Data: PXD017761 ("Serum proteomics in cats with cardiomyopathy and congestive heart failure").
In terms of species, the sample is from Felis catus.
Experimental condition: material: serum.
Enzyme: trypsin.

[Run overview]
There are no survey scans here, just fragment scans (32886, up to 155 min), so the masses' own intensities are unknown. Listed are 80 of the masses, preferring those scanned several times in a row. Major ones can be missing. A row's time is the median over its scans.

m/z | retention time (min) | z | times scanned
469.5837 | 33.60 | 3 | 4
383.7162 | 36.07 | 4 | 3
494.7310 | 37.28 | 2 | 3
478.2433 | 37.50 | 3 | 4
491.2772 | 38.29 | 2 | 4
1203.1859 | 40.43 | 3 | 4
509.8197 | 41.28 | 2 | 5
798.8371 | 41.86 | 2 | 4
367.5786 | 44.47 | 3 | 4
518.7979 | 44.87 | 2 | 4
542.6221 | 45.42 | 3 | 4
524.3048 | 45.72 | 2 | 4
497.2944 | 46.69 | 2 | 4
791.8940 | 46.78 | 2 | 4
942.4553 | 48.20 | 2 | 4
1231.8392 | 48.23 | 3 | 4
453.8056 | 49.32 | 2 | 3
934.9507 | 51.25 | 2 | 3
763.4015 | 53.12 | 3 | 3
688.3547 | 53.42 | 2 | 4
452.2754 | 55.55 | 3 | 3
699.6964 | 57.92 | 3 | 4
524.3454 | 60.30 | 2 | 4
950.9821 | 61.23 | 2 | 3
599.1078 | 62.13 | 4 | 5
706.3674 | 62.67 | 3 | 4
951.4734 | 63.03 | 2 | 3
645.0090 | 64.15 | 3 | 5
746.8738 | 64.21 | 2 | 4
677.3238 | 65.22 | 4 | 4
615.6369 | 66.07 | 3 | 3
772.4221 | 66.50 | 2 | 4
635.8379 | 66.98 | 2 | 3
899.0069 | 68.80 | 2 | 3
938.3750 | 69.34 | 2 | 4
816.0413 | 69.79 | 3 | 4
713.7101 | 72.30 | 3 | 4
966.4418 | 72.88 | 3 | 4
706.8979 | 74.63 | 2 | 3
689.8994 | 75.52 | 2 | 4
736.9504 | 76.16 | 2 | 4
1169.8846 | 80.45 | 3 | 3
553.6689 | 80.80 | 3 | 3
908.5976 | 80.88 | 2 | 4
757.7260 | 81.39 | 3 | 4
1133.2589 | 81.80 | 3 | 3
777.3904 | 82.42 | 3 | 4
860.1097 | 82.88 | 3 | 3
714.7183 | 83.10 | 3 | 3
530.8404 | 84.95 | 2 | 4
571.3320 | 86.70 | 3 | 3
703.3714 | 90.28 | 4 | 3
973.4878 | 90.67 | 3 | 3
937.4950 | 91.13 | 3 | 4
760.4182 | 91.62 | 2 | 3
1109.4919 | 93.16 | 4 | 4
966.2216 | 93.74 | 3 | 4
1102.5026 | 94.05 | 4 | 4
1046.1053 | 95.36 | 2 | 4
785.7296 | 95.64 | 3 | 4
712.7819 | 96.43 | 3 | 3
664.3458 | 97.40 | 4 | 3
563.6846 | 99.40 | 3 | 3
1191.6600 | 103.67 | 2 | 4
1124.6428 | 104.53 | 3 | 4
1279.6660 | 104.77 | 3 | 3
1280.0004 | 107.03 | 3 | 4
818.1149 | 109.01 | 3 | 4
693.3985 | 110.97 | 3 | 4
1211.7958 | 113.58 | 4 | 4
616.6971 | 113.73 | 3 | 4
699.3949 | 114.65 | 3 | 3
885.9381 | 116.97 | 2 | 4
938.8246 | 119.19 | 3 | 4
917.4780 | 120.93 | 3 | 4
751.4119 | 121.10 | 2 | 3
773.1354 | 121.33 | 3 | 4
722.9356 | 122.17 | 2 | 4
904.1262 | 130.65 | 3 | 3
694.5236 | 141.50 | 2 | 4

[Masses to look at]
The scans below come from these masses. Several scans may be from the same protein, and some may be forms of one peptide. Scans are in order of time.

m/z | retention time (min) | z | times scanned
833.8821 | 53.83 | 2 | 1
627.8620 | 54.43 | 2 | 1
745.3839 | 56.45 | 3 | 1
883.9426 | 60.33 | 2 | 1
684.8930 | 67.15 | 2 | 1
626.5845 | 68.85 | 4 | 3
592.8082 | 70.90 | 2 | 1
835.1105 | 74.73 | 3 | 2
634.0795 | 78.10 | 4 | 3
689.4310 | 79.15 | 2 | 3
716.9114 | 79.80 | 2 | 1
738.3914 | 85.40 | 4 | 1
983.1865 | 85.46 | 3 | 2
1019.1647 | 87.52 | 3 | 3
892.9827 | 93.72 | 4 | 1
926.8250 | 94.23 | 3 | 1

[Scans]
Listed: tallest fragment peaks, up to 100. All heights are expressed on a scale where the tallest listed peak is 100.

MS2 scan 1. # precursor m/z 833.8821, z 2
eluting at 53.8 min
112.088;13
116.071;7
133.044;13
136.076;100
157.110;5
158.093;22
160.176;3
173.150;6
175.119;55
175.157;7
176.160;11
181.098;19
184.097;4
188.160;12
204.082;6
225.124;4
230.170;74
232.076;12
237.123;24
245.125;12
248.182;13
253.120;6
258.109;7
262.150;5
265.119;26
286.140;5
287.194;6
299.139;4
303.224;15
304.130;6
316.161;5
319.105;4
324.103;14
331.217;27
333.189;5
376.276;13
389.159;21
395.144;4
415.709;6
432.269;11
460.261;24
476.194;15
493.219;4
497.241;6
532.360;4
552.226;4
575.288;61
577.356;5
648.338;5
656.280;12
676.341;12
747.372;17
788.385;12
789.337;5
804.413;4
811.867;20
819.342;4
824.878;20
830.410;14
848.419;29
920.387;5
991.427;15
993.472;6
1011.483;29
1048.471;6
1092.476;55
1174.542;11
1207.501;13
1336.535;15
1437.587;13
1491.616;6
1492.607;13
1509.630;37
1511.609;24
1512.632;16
Putative peptide: (tmt)-TEDTATYYCTNR 99%
Source protein: a variant or close relative of Ig-like domain-containing protein (A0ABI7Y1J8)
Matched peaks: imm. R-NH3 = 112.088, imm. Y = 136.076, y1-H2O = 157.110, y1-NH3 = 158.093, y1 = 175.119, tag ion = 230.170, int TY-CO = 237.123, int TY = 265.119, a1 = 303.224, int CTN = 319.105, b1 = 331.217, a2 = 432.269, b2 = 460.261, y4-NH3 = 476.194, y4 = 493.219, b3 = 575.288, a4 = 648.338, y5 = 656.280, b4 = 676.341, b5 = 747.372, y6 = 819.342, precursor-H2O++ = 824.878, b6-H2O = 830.410, b6 = 848.419, y7 = 920.387, y8 = 991.427, b7-H2O = 993.472, b7 = 1011.483, y9 = 1092.476, b8 = 1174.542, y10 = 1207.501, y11 = 1336.535

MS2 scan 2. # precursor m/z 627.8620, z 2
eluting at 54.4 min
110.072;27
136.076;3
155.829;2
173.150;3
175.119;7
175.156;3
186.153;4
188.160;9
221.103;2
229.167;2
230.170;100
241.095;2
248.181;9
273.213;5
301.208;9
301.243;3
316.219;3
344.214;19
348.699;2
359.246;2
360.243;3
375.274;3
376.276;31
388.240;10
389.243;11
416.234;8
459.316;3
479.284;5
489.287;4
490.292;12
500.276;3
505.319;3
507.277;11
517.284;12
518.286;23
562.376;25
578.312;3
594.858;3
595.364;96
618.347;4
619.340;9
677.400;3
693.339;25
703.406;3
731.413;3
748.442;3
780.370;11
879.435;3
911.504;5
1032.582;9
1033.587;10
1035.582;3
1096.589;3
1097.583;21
Putative peptide: (tmt)-NYADSVK(tmt) 99%
Source protein: a variant or close relative of Ig-like domain-containing protein (A0ABI7Y1J8)
Matched peaks: imm. Y = 136.076, tag ion = 230.170, a1 = 316.219, b1 = 344.214, y1-NH3 = 359.246, y1 = 376.276, a2 = 479.284, b2 = 507.277, y3 = 562.376, b3 = 578.312, precursor-NH3++ = 619.340, y4 = 677.400, b4 = 693.339, y5-NH3 = 731.413, y5 = 748.442, b5 = 780.370, b6 = 879.435, y6 = 911.504

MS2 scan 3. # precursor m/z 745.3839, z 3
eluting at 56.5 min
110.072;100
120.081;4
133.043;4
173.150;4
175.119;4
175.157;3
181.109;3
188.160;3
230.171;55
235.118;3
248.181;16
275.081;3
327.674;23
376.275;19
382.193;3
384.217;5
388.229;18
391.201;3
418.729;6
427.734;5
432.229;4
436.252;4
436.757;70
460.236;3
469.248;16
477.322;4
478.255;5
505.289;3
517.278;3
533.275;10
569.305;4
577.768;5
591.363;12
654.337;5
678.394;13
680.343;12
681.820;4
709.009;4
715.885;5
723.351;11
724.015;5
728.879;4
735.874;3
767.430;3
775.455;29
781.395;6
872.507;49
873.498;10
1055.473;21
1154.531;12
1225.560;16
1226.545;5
Putative peptide: (tmt)-SDTFTC(cam)NVAHPPSNTK(tmt) 99%
Source protein: a variant or close relative of Ig-like domain-containing protein (A0ABI7Y1J8)
Matched peaks: imm. H = 110.072, imm. F = 120.081, imm. C(cam) = 133.043, tag ion = 230.171, int HP = 235.118, int C(cam)N = 275.081, y1 = 376.275, y5++ = 388.229, b2 = 432.229, y6++ = 436.757, y2 = 477.322, y7++ = 505.289, b3 = 533.275, y3 = 591.363, y4 = 678.394, b4 = 680.343, b10++ = 681.820, y5 = 775.455, b5 = 781.395, y6 = 872.507, b7 = 1055.473, b8 = 1154.531, b9 = 1225.560

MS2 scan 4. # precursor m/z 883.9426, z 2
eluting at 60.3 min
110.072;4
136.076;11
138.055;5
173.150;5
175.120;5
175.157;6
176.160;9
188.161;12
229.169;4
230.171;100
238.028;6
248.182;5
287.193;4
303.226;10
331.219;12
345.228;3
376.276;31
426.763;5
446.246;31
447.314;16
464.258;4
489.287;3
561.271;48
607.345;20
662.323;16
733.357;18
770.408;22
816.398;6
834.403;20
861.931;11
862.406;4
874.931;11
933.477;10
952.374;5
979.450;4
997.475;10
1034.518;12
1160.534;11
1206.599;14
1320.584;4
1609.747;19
Putative peptide: (tmt)-TEDTGTYYC(cam)AK(tmt) 98%
Source protein: a variant or close relative of Ig-like domain-containing protein (A0ABI7Y1J8)
Matched peaks: imm. Y = 136.076, tag ion = 230.171, a1 = 303.226, b1 = 331.219, y1 = 376.276, y2 = 447.314, y3 = 607.345, b5 = 733.357, y4 = 770.408, b6-H2O = 816.398, b6 = 834.403, precursor-H2O++ = 874.931, y5 = 933.477, b7-H2O = 979.450, b7 = 997.475, y6 = 1034.518, b8 = 1160.534

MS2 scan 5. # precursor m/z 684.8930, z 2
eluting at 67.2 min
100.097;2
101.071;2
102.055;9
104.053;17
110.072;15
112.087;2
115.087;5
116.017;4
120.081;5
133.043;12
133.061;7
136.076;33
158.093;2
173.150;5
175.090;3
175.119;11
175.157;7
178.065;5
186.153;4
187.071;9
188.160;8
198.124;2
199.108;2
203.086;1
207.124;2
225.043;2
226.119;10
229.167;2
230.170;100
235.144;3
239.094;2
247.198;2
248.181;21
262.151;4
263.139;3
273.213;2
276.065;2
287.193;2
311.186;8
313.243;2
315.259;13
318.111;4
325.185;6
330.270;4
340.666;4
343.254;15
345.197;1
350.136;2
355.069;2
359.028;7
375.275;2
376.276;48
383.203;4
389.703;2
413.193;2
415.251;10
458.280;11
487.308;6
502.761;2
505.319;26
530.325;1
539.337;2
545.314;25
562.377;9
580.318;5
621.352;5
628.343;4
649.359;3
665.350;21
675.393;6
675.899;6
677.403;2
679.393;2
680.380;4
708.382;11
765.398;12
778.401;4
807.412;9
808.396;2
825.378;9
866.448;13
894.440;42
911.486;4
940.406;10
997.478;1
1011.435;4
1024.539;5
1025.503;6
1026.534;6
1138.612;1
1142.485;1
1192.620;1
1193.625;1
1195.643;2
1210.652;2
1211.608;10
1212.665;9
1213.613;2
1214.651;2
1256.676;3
Putative peptide: (tmt)-IDYADSVK(tmt) 99%
Source protein: a variant or close relative of Ig-like domain-containing protein (A0ABI7Y1J8)
Matched peaks: imm. Y = 136.076, tag ion = 230.170, a1 = 315.259, b1 = 343.254, int DYA = 350.136, y1 = 376.276, b2 = 458.280, y3 = 562.377, b3 = 621.352, y4 = 677.403, b5 = 807.412, a6 = 866.448, b6 = 894.440, y7 = 1026.534

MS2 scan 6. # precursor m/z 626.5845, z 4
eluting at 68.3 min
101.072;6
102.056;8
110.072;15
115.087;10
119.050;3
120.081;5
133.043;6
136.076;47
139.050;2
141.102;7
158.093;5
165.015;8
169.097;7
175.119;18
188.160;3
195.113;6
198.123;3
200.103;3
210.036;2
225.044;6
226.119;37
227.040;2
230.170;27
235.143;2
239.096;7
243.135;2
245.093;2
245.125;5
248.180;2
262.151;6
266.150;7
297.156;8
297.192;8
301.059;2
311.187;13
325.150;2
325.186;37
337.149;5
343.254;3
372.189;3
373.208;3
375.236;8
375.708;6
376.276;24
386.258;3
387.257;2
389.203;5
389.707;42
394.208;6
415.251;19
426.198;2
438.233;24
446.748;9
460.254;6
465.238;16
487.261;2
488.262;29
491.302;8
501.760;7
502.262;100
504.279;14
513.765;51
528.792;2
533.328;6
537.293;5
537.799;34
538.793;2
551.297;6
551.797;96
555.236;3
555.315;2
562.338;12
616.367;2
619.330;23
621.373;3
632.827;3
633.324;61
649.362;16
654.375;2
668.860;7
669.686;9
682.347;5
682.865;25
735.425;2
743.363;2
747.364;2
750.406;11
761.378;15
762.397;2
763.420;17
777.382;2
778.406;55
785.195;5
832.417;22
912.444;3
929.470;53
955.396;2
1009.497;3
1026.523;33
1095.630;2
Putative peptide: (tmt)-GQPHEPQVYVLPPAQEELSR 99%
Source protein: a variant or close relative of Ig-like domain-containing protein (A0ABI7Y1J8)
Matched peaks: imm. Q = 101.072, imm. E = 102.056, imm. H = 110.072, imm. Y = 136.076, int PA-CO = 141.102, y1-NH3 = 158.093, int PA = 169.097, y1 = 175.119, int PP = 195.113, int QP-CO = 198.123, int AQ = 200.103, int QP = 226.119, tag ion = 230.170, int EL = 243.135, y2-NH3 = 245.125, y2 = 262.151, int PPA = 266.150, int PAQ = 297.156, b4++ = 325.186, y6-H2O++ = 372.189, y3 = 375.236, a2 = 387.257, b5++ = 389.707, int PPAQ = 394.208, b2 = 415.251, int PAQE = 426.198, b6++ = 438.233, y8++ = 465.238, b7++ = 502.262, y4 = 504.279, y9++ = 513.765, b8++ = 551.797, y5 = 633.324, b4 = 649.362, b10++ = 682.865, y6-H2O = 743.363, a5 = 750.406, y6 = 761.378, b5 = 778.406, y7 = 832.417, y8-NH3 = 912.444, y8 = 929.470, y9-NH3 = 1009.497, y9 = 1026.523

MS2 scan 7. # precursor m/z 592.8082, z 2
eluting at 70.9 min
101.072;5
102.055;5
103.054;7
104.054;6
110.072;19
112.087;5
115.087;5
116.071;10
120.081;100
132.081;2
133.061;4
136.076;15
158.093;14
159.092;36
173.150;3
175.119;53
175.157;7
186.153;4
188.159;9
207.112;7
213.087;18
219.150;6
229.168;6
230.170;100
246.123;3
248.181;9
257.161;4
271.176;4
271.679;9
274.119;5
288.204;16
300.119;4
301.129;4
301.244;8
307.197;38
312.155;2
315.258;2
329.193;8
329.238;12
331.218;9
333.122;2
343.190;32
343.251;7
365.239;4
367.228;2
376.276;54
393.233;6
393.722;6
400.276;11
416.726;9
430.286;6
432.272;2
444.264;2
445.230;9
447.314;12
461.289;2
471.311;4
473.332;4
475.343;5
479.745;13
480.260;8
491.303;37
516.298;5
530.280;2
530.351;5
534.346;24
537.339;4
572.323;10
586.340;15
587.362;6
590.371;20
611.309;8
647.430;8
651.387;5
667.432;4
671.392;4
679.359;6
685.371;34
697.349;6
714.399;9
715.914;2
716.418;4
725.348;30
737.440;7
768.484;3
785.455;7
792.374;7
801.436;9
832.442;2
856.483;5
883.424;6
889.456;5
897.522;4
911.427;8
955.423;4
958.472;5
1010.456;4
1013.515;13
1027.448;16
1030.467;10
Putative peptide: (tmt)-YSMNWVR 95%
Source protein: a variant or close relative of Ig-like domain-containing protein (A0ABI7Y1J8)
Matched peaks: imm. M = 104.054, imm. R-NH3 = 112.087, imm. Y = 136.076, y1-NH3 = 158.093, imm. W = 159.092, y1 = 175.119, tag ion = 230.170, y2-NH3 = 257.161, a1 = 365.239, b1 = 393.233, b2 = 480.260, b3 = 611.309, a4 = 697.349, b4 = 725.348, y6 = 792.374, b5 = 911.427

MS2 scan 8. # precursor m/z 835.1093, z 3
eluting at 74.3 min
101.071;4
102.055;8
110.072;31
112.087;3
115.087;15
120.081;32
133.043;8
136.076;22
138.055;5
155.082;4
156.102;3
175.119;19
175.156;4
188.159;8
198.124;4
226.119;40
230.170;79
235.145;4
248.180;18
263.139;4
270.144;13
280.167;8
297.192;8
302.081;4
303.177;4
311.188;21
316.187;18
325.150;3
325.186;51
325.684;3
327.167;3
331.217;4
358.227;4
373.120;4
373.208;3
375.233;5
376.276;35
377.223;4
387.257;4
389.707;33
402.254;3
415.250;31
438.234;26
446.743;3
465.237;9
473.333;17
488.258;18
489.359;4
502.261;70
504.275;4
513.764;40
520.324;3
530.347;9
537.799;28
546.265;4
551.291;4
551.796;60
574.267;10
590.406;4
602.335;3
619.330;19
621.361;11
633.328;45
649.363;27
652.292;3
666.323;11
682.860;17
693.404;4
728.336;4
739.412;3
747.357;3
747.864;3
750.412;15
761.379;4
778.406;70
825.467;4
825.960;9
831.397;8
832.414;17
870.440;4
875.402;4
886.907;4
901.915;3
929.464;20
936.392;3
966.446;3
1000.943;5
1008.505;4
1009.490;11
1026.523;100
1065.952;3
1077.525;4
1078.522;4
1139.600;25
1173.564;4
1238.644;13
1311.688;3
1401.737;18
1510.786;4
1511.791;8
Same neutral mass as scan 6, in a different charge state, but 6 min later. Recurring here: that scan's y4, y5, y6, y7, y8, y8++, y9 and y9++.
Putative peptide: (tmt)-GQPHEPQVYVLPPAQEELSR 99%
Source protein: a variant or close relative of Ig-like domain-containing protein (A0ABI7Y1J8)
Matched peaks: imm. Q = 101.071, imm. E = 102.055, imm. H = 110.072, imm. R-NH3 = 112.087, imm. Y = 136.076, y1 = 175.119, int QP-CO = 198.124, int QP = 226.119, tag ion = 230.170, int VY-CO = 235.145, int VY = 263.139, b4++ = 325.186, y3 = 375.233, a2 = 387.257, b5++ = 389.707, b2 = 415.250, b6++ = 438.234, y8++ = 465.237, b7++ = 502.261, y4 = 504.275, y9++ = 513.764, b8++ = 551.796, y5 = 633.328, b4 = 649.363, int PPAQEE = 652.292, b10++ = 682.860, b11++ = 739.412, a5 = 750.412, y6 = 761.379, b5 = 778.406, y7 = 832.414, y8 = 929.464, y9-H2O = 1008.505, y9-NH3 = 1009.490, y9 = 1026.523, y10 = 1139.600, y12 = 1401.737

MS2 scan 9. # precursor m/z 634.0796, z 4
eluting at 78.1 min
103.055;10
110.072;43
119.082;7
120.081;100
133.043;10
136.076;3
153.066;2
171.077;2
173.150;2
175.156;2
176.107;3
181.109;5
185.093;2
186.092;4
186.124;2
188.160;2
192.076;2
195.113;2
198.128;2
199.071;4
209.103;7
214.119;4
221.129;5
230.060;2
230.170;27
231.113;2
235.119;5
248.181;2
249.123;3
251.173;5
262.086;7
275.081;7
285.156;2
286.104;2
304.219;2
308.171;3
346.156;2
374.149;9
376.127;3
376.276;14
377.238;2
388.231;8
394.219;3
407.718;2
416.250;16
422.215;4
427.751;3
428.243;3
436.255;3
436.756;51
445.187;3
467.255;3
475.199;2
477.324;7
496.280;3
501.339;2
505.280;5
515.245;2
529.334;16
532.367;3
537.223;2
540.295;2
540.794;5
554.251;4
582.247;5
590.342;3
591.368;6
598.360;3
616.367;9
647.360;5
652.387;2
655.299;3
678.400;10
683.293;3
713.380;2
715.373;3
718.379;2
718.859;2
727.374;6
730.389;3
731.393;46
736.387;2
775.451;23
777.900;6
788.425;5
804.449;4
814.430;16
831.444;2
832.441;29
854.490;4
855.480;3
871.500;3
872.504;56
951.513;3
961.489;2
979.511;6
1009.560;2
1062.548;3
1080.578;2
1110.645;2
Compared with scan 3, the neutral mass is about 299.16 Da heavier. Recurring here: that scan's y2, y3, y4, y5, y5++, y6, y6++ and y7++. Shifted by that mass: scan 3's b2 to 731.393 (b4 here), b3 to 832.441 (b5 here), b4 to 979.511 (b6 here).
Putative peptide: (tmt)-WLSDTFTC(cam)NVAHPPSNTK(tmt) 99%
Source protein: a variant or close relative of Ig-like domain-containing protein (A0ABI7Y1J8)
Matched peaks: imm. H = 110.072, imm. F = 120.081, imm. C(cam) = 133.043, int AH-CO = 181.109, int PS = 185.093, int NV-CO = 186.124, int PP = 195.113, int AH = 209.103, int NV = 214.119, int TF-CO = 221.129, tag ion = 230.170, int TF-H2O = 231.113, int HP = 235.119, int TF = 249.123, int TC(cam) = 262.086, int C(cam)N = 275.081, int NVA = 285.156, int VAH = 308.171, int C(cam)NV = 374.149, int TC(cam)N = 376.127, y1 = 376.276, y5++ = 388.231, b1 = 416.250, int NVAH = 422.215, y6-H2O++ = 427.751, y6-NH3++ = 428.243, y6++ = 436.756, int C(cam)NVA = 445.187, int TC(cam)NV = 475.199, y2 = 477.324, y7-H2O++ = 496.280, a2 = 501.339, y7++ = 505.280, b2 = 529.334, y9++ = 590.342, y3 = 591.368, b3-H2O = 598.360, b3 = 616.367, y10++ = 647.360, y4 = 678.400, b4-H2O = 713.380, y11-NH3++ = 718.859, y11++ = 727.374, b4 = 731.393, y5 = 775.451, y12++ = 777.900, a5 = 804.449, b5-H2O = 814.430, b5 = 832.441, y6-H2O = 854.490, y6-NH3 = 855.480, y6 = 872.504, a6 = 951.513, b6-H2O = 961.489, b6 = 979.511, y7 = 1009.560, b7-H2O = 1062.548

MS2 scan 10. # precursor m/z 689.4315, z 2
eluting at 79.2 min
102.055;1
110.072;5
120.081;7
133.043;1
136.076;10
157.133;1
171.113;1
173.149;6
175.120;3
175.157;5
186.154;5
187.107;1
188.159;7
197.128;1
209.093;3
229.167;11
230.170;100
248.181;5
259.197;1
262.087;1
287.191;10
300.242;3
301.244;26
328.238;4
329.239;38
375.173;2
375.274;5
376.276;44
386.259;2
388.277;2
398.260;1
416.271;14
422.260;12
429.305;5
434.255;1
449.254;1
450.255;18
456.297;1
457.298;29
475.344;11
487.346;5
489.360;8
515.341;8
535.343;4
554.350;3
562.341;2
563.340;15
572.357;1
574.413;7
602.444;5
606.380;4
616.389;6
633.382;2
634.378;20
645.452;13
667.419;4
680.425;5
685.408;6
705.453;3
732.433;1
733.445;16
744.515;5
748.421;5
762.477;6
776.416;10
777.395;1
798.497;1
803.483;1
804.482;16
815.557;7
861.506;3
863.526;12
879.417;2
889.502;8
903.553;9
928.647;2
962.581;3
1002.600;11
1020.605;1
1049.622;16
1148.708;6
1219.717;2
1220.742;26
Putative peptide: (tmt)-VSVTC(cam)LIK(tmt) 99%
Source protein: a variant or close relative of Ig-like domain-containing protein (A0ABI7Y1J8)
Matched peaks: imm. C(cam) = 133.043, tag ion = 230.170, a1 = 301.244, b1 = 329.239, int TC(cam)L = 375.173, y1 = 376.276, a2 = 388.277, b2-H2O = 398.260, b2 = 416.271, a3 = 487.346, y2 = 489.360, b3 = 515.341, y3 = 602.444, b4 = 616.389, precursor-H2O++ = 680.425, a5 = 748.421, y4 = 762.477, b5 = 776.416, a6 = 861.506, y5 = 863.526, b6 = 889.502, y7 = 1049.622
Probably mixed in: (tmt)-GYLAVAVVK(tmt), charge 2, m/z 689.45; its peaks: b2 = 450.255, y2 = 475.344, b3 = 563.340, y3 = 574.413, b4 = 634.378, y4 = 645.452, b5 = 733.445, y5 = 744.515, b6 = 804.482, y6 = 815.557, b7 = 903.553

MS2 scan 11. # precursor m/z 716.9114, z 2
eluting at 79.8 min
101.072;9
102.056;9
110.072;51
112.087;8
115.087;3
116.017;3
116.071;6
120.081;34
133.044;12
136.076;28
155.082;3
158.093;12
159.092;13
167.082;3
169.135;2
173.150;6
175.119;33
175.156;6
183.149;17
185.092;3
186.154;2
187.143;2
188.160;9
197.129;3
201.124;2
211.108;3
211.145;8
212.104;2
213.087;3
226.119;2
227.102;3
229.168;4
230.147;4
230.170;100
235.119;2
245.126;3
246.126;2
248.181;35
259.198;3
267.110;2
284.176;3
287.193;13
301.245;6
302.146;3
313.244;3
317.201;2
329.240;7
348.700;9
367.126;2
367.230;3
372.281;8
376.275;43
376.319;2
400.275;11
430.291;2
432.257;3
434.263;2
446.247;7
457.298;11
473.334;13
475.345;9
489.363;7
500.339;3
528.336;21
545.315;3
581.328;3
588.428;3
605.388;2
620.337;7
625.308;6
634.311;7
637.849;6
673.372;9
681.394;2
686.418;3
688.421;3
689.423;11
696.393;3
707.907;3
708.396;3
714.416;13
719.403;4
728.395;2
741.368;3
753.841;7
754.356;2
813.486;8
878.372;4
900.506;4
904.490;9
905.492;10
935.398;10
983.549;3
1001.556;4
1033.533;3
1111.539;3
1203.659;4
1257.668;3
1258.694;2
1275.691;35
Putative peptide: (tmt)-GLQWVSTISGR 99%
Source protein: a variant or close relative of Ig-like domain-containing protein (A0ABI7Y1J8)
Matched peaks: imm. Q = 101.072, imm. R-NH3 = 112.087, y1-NH3 = 158.093, imm. W = 159.092, y1 = 175.119, tag ion = 230.170, a1 = 259.198, b1 = 287.193, y3-NH3 = 302.146, a2 = 372.281, b2 = 400.275, y4 = 432.257, a3 = 500.339, b3 = 528.336, y6 = 620.337, a4 = 686.418, b4-H2O = 696.393, precursor-H2O++ = 707.907, precursor-NH3++ = 708.396, b4 = 714.416, y7 = 719.403, b5 = 813.486, b6 = 900.506, y8 = 905.492, b7-H2O = 983.549, b7 = 1001.556, y9 = 1033.533, b10 = 1258.694

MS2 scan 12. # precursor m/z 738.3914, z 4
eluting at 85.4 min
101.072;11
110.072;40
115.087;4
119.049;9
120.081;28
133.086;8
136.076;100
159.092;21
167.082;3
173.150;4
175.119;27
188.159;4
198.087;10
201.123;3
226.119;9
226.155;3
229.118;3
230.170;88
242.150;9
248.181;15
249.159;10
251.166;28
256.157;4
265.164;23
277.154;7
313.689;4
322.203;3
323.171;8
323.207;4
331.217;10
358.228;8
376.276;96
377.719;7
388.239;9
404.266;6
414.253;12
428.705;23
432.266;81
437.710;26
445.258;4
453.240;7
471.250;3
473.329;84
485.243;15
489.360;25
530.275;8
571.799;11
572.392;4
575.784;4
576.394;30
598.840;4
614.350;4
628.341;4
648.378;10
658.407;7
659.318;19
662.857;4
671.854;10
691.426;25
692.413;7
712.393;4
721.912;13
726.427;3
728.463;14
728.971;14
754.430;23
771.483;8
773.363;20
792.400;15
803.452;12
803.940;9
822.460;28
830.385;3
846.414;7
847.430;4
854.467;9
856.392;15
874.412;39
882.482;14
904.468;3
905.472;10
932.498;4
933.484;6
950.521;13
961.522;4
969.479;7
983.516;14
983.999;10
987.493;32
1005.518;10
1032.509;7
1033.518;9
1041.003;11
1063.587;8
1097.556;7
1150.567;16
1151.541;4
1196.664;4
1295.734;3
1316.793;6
Putative peptide: (tmt)-TTPPQLDSDGTYFVYSK(tmt)LSVDR as its M+3 isotope 98%
Source protein: a variant or close relative of Ig-like domain-containing protein (A0ABI7Y1J8)
Matched peaks: imm. Q = 101.072, imm. F = 120.081, imm. Y = 136.076, y1 = 175.119, tag ion = 230.170, int PPQ = 323.171, b1 = 331.217, a2 = 404.266, b2-H2O = 414.253, b2 = 432.266, y8++ = 598.840, y9++ = 648.378, y10++ = 721.912, b5 = 754.430, y11++ = 803.452, y13++ = 882.482, y15++ = 983.516, y16-NH3++ = 1032.509, y16++ = 1041.003, y17++ = 1097.556, y8 = 1196.664, y9 = 1295.734

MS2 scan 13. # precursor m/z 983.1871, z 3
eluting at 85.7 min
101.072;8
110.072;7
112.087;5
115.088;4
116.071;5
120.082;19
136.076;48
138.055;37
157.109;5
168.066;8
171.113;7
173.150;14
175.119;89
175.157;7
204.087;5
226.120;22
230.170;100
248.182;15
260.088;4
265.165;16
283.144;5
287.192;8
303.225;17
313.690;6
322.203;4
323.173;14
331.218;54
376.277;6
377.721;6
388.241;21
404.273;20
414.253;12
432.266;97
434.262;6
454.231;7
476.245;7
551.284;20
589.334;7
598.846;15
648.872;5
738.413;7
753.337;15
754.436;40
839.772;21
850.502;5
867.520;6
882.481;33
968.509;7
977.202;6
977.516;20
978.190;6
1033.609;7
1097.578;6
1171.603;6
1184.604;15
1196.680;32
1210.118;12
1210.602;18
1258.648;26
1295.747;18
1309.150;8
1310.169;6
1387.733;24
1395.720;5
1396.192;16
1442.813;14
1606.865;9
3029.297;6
Putative peptide: (tmt)-TTPPQLDSDGTYFVYSK(tmt)LSVDR 99%
Source protein: a variant or close relative of Ig-like domain-containing protein (A0ABI7Y1J8)
Matched peaks: imm. Q = 101.072, imm. R-NH3 = 112.087, imm. F = 120.082, imm. Y = 136.076, y1-H2O = 157.109, y1 = 175.119, int PQ = 226.120, tag ion = 230.170, int SDG = 260.088, a1 = 303.225, int PPQ = 323.173, b1 = 331.218, a2 = 404.273, b2-H2O = 414.253, b2 = 432.266, int PQLD = 454.231, y4 = 476.245, int PPQLD = 551.284, y5 = 589.334, y8++ = 598.846, b5 = 754.436, b6-NH3 = 850.502, b6 = 867.520, y13++ = 882.481, precursor-H2O+++ = 977.202, precursor-NH3+++ = 977.516, y7 = 1033.609, y17++ = 1097.578, b17-NH3++ = 1171.603, b9 = 1184.604, y8 = 1196.680, y19++ = 1210.118, y20++ = 1258.648, y9 = 1295.747, y21++ = 1309.150, y10 = 1442.813

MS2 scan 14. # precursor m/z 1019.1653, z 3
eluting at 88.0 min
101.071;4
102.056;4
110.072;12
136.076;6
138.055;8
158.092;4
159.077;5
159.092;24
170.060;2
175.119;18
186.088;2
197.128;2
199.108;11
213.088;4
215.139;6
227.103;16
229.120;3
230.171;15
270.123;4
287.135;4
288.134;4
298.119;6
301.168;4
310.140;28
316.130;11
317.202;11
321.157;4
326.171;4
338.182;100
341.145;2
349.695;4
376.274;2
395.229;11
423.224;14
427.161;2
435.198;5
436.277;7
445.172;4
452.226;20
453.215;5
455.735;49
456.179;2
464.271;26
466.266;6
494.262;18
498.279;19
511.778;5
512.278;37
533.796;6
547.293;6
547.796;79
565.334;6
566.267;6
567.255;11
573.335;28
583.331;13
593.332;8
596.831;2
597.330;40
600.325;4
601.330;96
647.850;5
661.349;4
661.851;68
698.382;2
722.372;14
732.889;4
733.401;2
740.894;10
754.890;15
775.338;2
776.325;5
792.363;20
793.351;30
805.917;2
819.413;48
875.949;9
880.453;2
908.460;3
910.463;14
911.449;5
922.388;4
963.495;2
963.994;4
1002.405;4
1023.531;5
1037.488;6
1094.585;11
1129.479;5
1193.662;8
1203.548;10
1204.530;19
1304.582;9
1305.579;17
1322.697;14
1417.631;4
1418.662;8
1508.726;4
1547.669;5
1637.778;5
Putative peptide: (tmt)-SFHPPDIAVEWEITGQPEPEN(deam)NYR 85%; else (tmt)-SFHPPDIAVEWEITGQPEPENN(deam)YR 10%
These differ only in where the modification sits.
Source protein: a variant or close relative of Ig-like domain-containing protein (A0ABI7Y1J8)
Matched peaks for the first candidate: imm. Q = 101.071, imm. E = 102.056, imm. H = 110.072, imm. Y = 136.076, y1-NH3 = 158.092, int TG = 159.077, imm. W = 159.092, y1 = 175.119, int GQ = 186.088, int IT-H2O = 197.128, int PE-CO = 199.108, int PD = 213.088, int IT = 215.139, int PE = 227.103, int DI = 229.120, tag ion = 230.171, int TGQ = 287.135, int EW-CO = 288.134, int EW-H2O = 298.119, b3++ = 301.168, int PPD = 310.140, int EW = 316.130, b1 = 317.202, y2-NH3 = 321.157, int PDI = 326.171, y2 = 338.182, b4++ = 349.695, int PPDI = 423.224, int EWE-H2O = 427.161, y3-NH3 = 435.198, a2 = 436.277, int EWE = 445.172, y3 = 452.226, b6++ = 455.735, b2 = 464.271, int PPDIA = 494.262, b7++ = 512.278, b8++ = 547.796, y4 = 567.255, a3 = 573.335, int PPDIAV = 593.332, b9++ = 597.330, b3 = 601.330, b10++ = 661.851, b4 = 698.382, b11++ = 754.890, y6-H2O = 775.338, y6-NH3 = 776.325, y6 = 793.351, b12++ = 819.413, b13++ = 875.949, b6 = 910.463, y7 = 922.388, b8 = 1094.585, b9 = 1193.662, y10 = 1204.530, y11 = 1305.579, b10 = 1322.697, y12 = 1418.662

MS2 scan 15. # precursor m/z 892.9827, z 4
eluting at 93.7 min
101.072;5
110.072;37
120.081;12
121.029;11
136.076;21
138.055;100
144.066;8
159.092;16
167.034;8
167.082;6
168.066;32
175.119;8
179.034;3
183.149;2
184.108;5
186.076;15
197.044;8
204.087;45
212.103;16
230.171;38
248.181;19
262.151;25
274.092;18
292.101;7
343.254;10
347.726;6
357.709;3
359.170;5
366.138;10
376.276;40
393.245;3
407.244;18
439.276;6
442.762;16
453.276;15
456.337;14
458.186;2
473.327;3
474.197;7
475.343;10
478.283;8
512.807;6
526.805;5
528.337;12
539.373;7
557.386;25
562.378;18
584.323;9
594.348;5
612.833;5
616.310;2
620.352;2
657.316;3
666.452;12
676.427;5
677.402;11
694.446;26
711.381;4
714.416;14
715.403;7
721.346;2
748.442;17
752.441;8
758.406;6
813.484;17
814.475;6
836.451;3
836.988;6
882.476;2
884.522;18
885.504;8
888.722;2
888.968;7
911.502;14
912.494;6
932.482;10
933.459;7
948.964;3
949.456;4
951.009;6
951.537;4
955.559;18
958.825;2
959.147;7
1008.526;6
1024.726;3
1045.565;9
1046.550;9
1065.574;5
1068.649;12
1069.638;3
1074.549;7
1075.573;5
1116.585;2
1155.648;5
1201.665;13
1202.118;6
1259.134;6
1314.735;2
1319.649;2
Putative peptide: (tmt)-GLQWVADISSSGGSTYYADSVK(tmt)GRFTISR as its M+2 isotope 60%
Source protein: a variant or close relative of Ig-like domain-containing protein (A0ABI7Y1J8), if the peptide is right
Matched peaks: imm. Q = 101.072, imm. F = 120.081, imm. Y = 136.076, imm. W = 159.092, y1 = 175.119, tag ion = 230.171, y2 = 262.151, b3 = 528.337, b4 = 714.416, b5 = 813.484, b6 = 884.522

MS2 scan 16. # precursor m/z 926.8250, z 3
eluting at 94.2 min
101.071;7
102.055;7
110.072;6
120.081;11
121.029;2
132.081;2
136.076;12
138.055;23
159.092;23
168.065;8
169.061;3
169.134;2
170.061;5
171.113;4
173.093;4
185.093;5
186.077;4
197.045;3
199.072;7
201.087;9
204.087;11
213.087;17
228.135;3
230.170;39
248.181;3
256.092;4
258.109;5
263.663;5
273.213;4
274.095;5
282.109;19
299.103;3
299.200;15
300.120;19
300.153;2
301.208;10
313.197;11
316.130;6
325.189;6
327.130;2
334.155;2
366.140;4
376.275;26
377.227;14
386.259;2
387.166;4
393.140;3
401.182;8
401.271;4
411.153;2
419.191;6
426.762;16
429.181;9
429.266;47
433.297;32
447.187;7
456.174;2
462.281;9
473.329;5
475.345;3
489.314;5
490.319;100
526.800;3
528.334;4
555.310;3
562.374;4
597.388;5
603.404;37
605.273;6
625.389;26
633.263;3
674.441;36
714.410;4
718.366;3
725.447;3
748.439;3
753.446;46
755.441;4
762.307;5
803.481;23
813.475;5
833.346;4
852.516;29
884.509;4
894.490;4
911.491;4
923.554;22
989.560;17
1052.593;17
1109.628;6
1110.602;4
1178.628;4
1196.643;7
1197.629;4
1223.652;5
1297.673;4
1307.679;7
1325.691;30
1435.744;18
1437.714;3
Putative peptide: (tmt)-GLQWVSGISYDGTNTGYADSVK(tmt) as its M+2 isotope 30%
Source protein: a variant or close relative of Ig-like domain-containing protein (A0ABI7Y1J8), if the peptide is right
Matched peaks: imm. Q = 101.071, imm. Y = 136.076, imm. W = 159.092, tag ion = 230.170, y1 = 376.275, y2 = 475.345, b3 = 528.334, y3 = 562.374, b4 = 714.410, y5 = 748.439, b5 = 813.475, y6-NH3 = 894.490, y6 = 911.491, b8-H2O = 1052.593, b11 = 1435.744

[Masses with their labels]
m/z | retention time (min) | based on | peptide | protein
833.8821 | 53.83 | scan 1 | (tmt)-TEDTATYYCTNR | a variant or close relative of Ig-like domain-containing protein (A0ABI7Y1J8)
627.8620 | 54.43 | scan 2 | (tmt)-NYADSVK(tmt) | a variant or close relative of Ig-like domain-containing protein (A0ABI7Y1J8)
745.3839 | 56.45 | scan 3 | (tmt)-SDTFTC(cam)NVAHPPSNTK(tmt) | a variant or close relative of Ig-like domain-containing protein (A0ABI7Y1J8)
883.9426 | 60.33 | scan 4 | (tmt)-TEDTGTYYC(cam)AK(tmt) | a variant or close relative of Ig-like domain-containing protein (A0ABI7Y1J8)
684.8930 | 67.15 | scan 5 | (tmt)-IDYADSVK(tmt) | a variant or close relative of Ig-like domain-containing protein (A0ABI7Y1J8)
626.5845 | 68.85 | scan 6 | (tmt)-GQPHEPQVYVLPPAQEELSR | a variant or close relative of Ig-like domain-containing protein (A0ABI7Y1J8)
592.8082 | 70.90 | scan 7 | (tmt)-YSMNWVR | a variant or close relative of Ig-like domain-containing protein (A0ABI7Y1J8)
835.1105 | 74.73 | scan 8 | (tmt)-GQPHEPQVYVLPPAQEELSR | a variant or close relative of Ig-like domain-containing protein (A0ABI7Y1J8)
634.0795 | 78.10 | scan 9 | (tmt)-WLSDTFTC(cam)NVAHPPSNTK(tmt) | a variant or close relative of Ig-like domain-containing protein (A0ABI7Y1J8)
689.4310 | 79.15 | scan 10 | (tmt)-VSVTC(cam)LIK(tmt) | a variant or close relative of Ig-like domain-containing protein (A0ABI7Y1J8)
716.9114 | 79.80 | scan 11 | (tmt)-GLQWVSTISGR | a variant or close relative of Ig-like domain-containing protein (A0ABI7Y1J8)
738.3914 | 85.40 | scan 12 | (tmt)-TTPPQLDSDGTYFVYSK(tmt)LSVDR as its M+3 isotope | a variant or close relative of Ig-like domain-containing protein (A0ABI7Y1J8)
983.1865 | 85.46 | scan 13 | (tmt)-TTPPQLDSDGTYFVYSK(tmt)LSVDR | a variant or close relative of Ig-like domain-containing protein (A0ABI7Y1J8)
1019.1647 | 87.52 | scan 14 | (tmt)-SFHPPDIAVEWEITGQPEPEN(deam)NYR (site uncertain) | a variant or close relative of Ig-like domain-containing protein (A0ABI7Y1J8)
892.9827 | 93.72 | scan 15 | (tmt)-GLQWVADISSSGGSTYYADSVK(tmt)GRFTISR as its M+2 isotope (uncertain) | a variant or close relative of Ig-like domain-containing protein (A0ABI7Y1J8), if the peptide is right
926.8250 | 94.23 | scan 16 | (tmt)-GLQWVSGISYDGTNTGYADSVK(tmt) as its M+2 isotope (only a guess) | a variant or close relative of Ig-like domain-containing protein (A0ABI7Y1J8), if the peptide is right

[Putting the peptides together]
- Scans 1, 2, 3, 4, 5, 6, 7, 8, 9, 10, 11, 12, 13 and 14: 12 peptides of Ig-like domain-containing protein (A0ABI7Y1J8) or of its close relatives. Scans 15 and 16 may belong here too.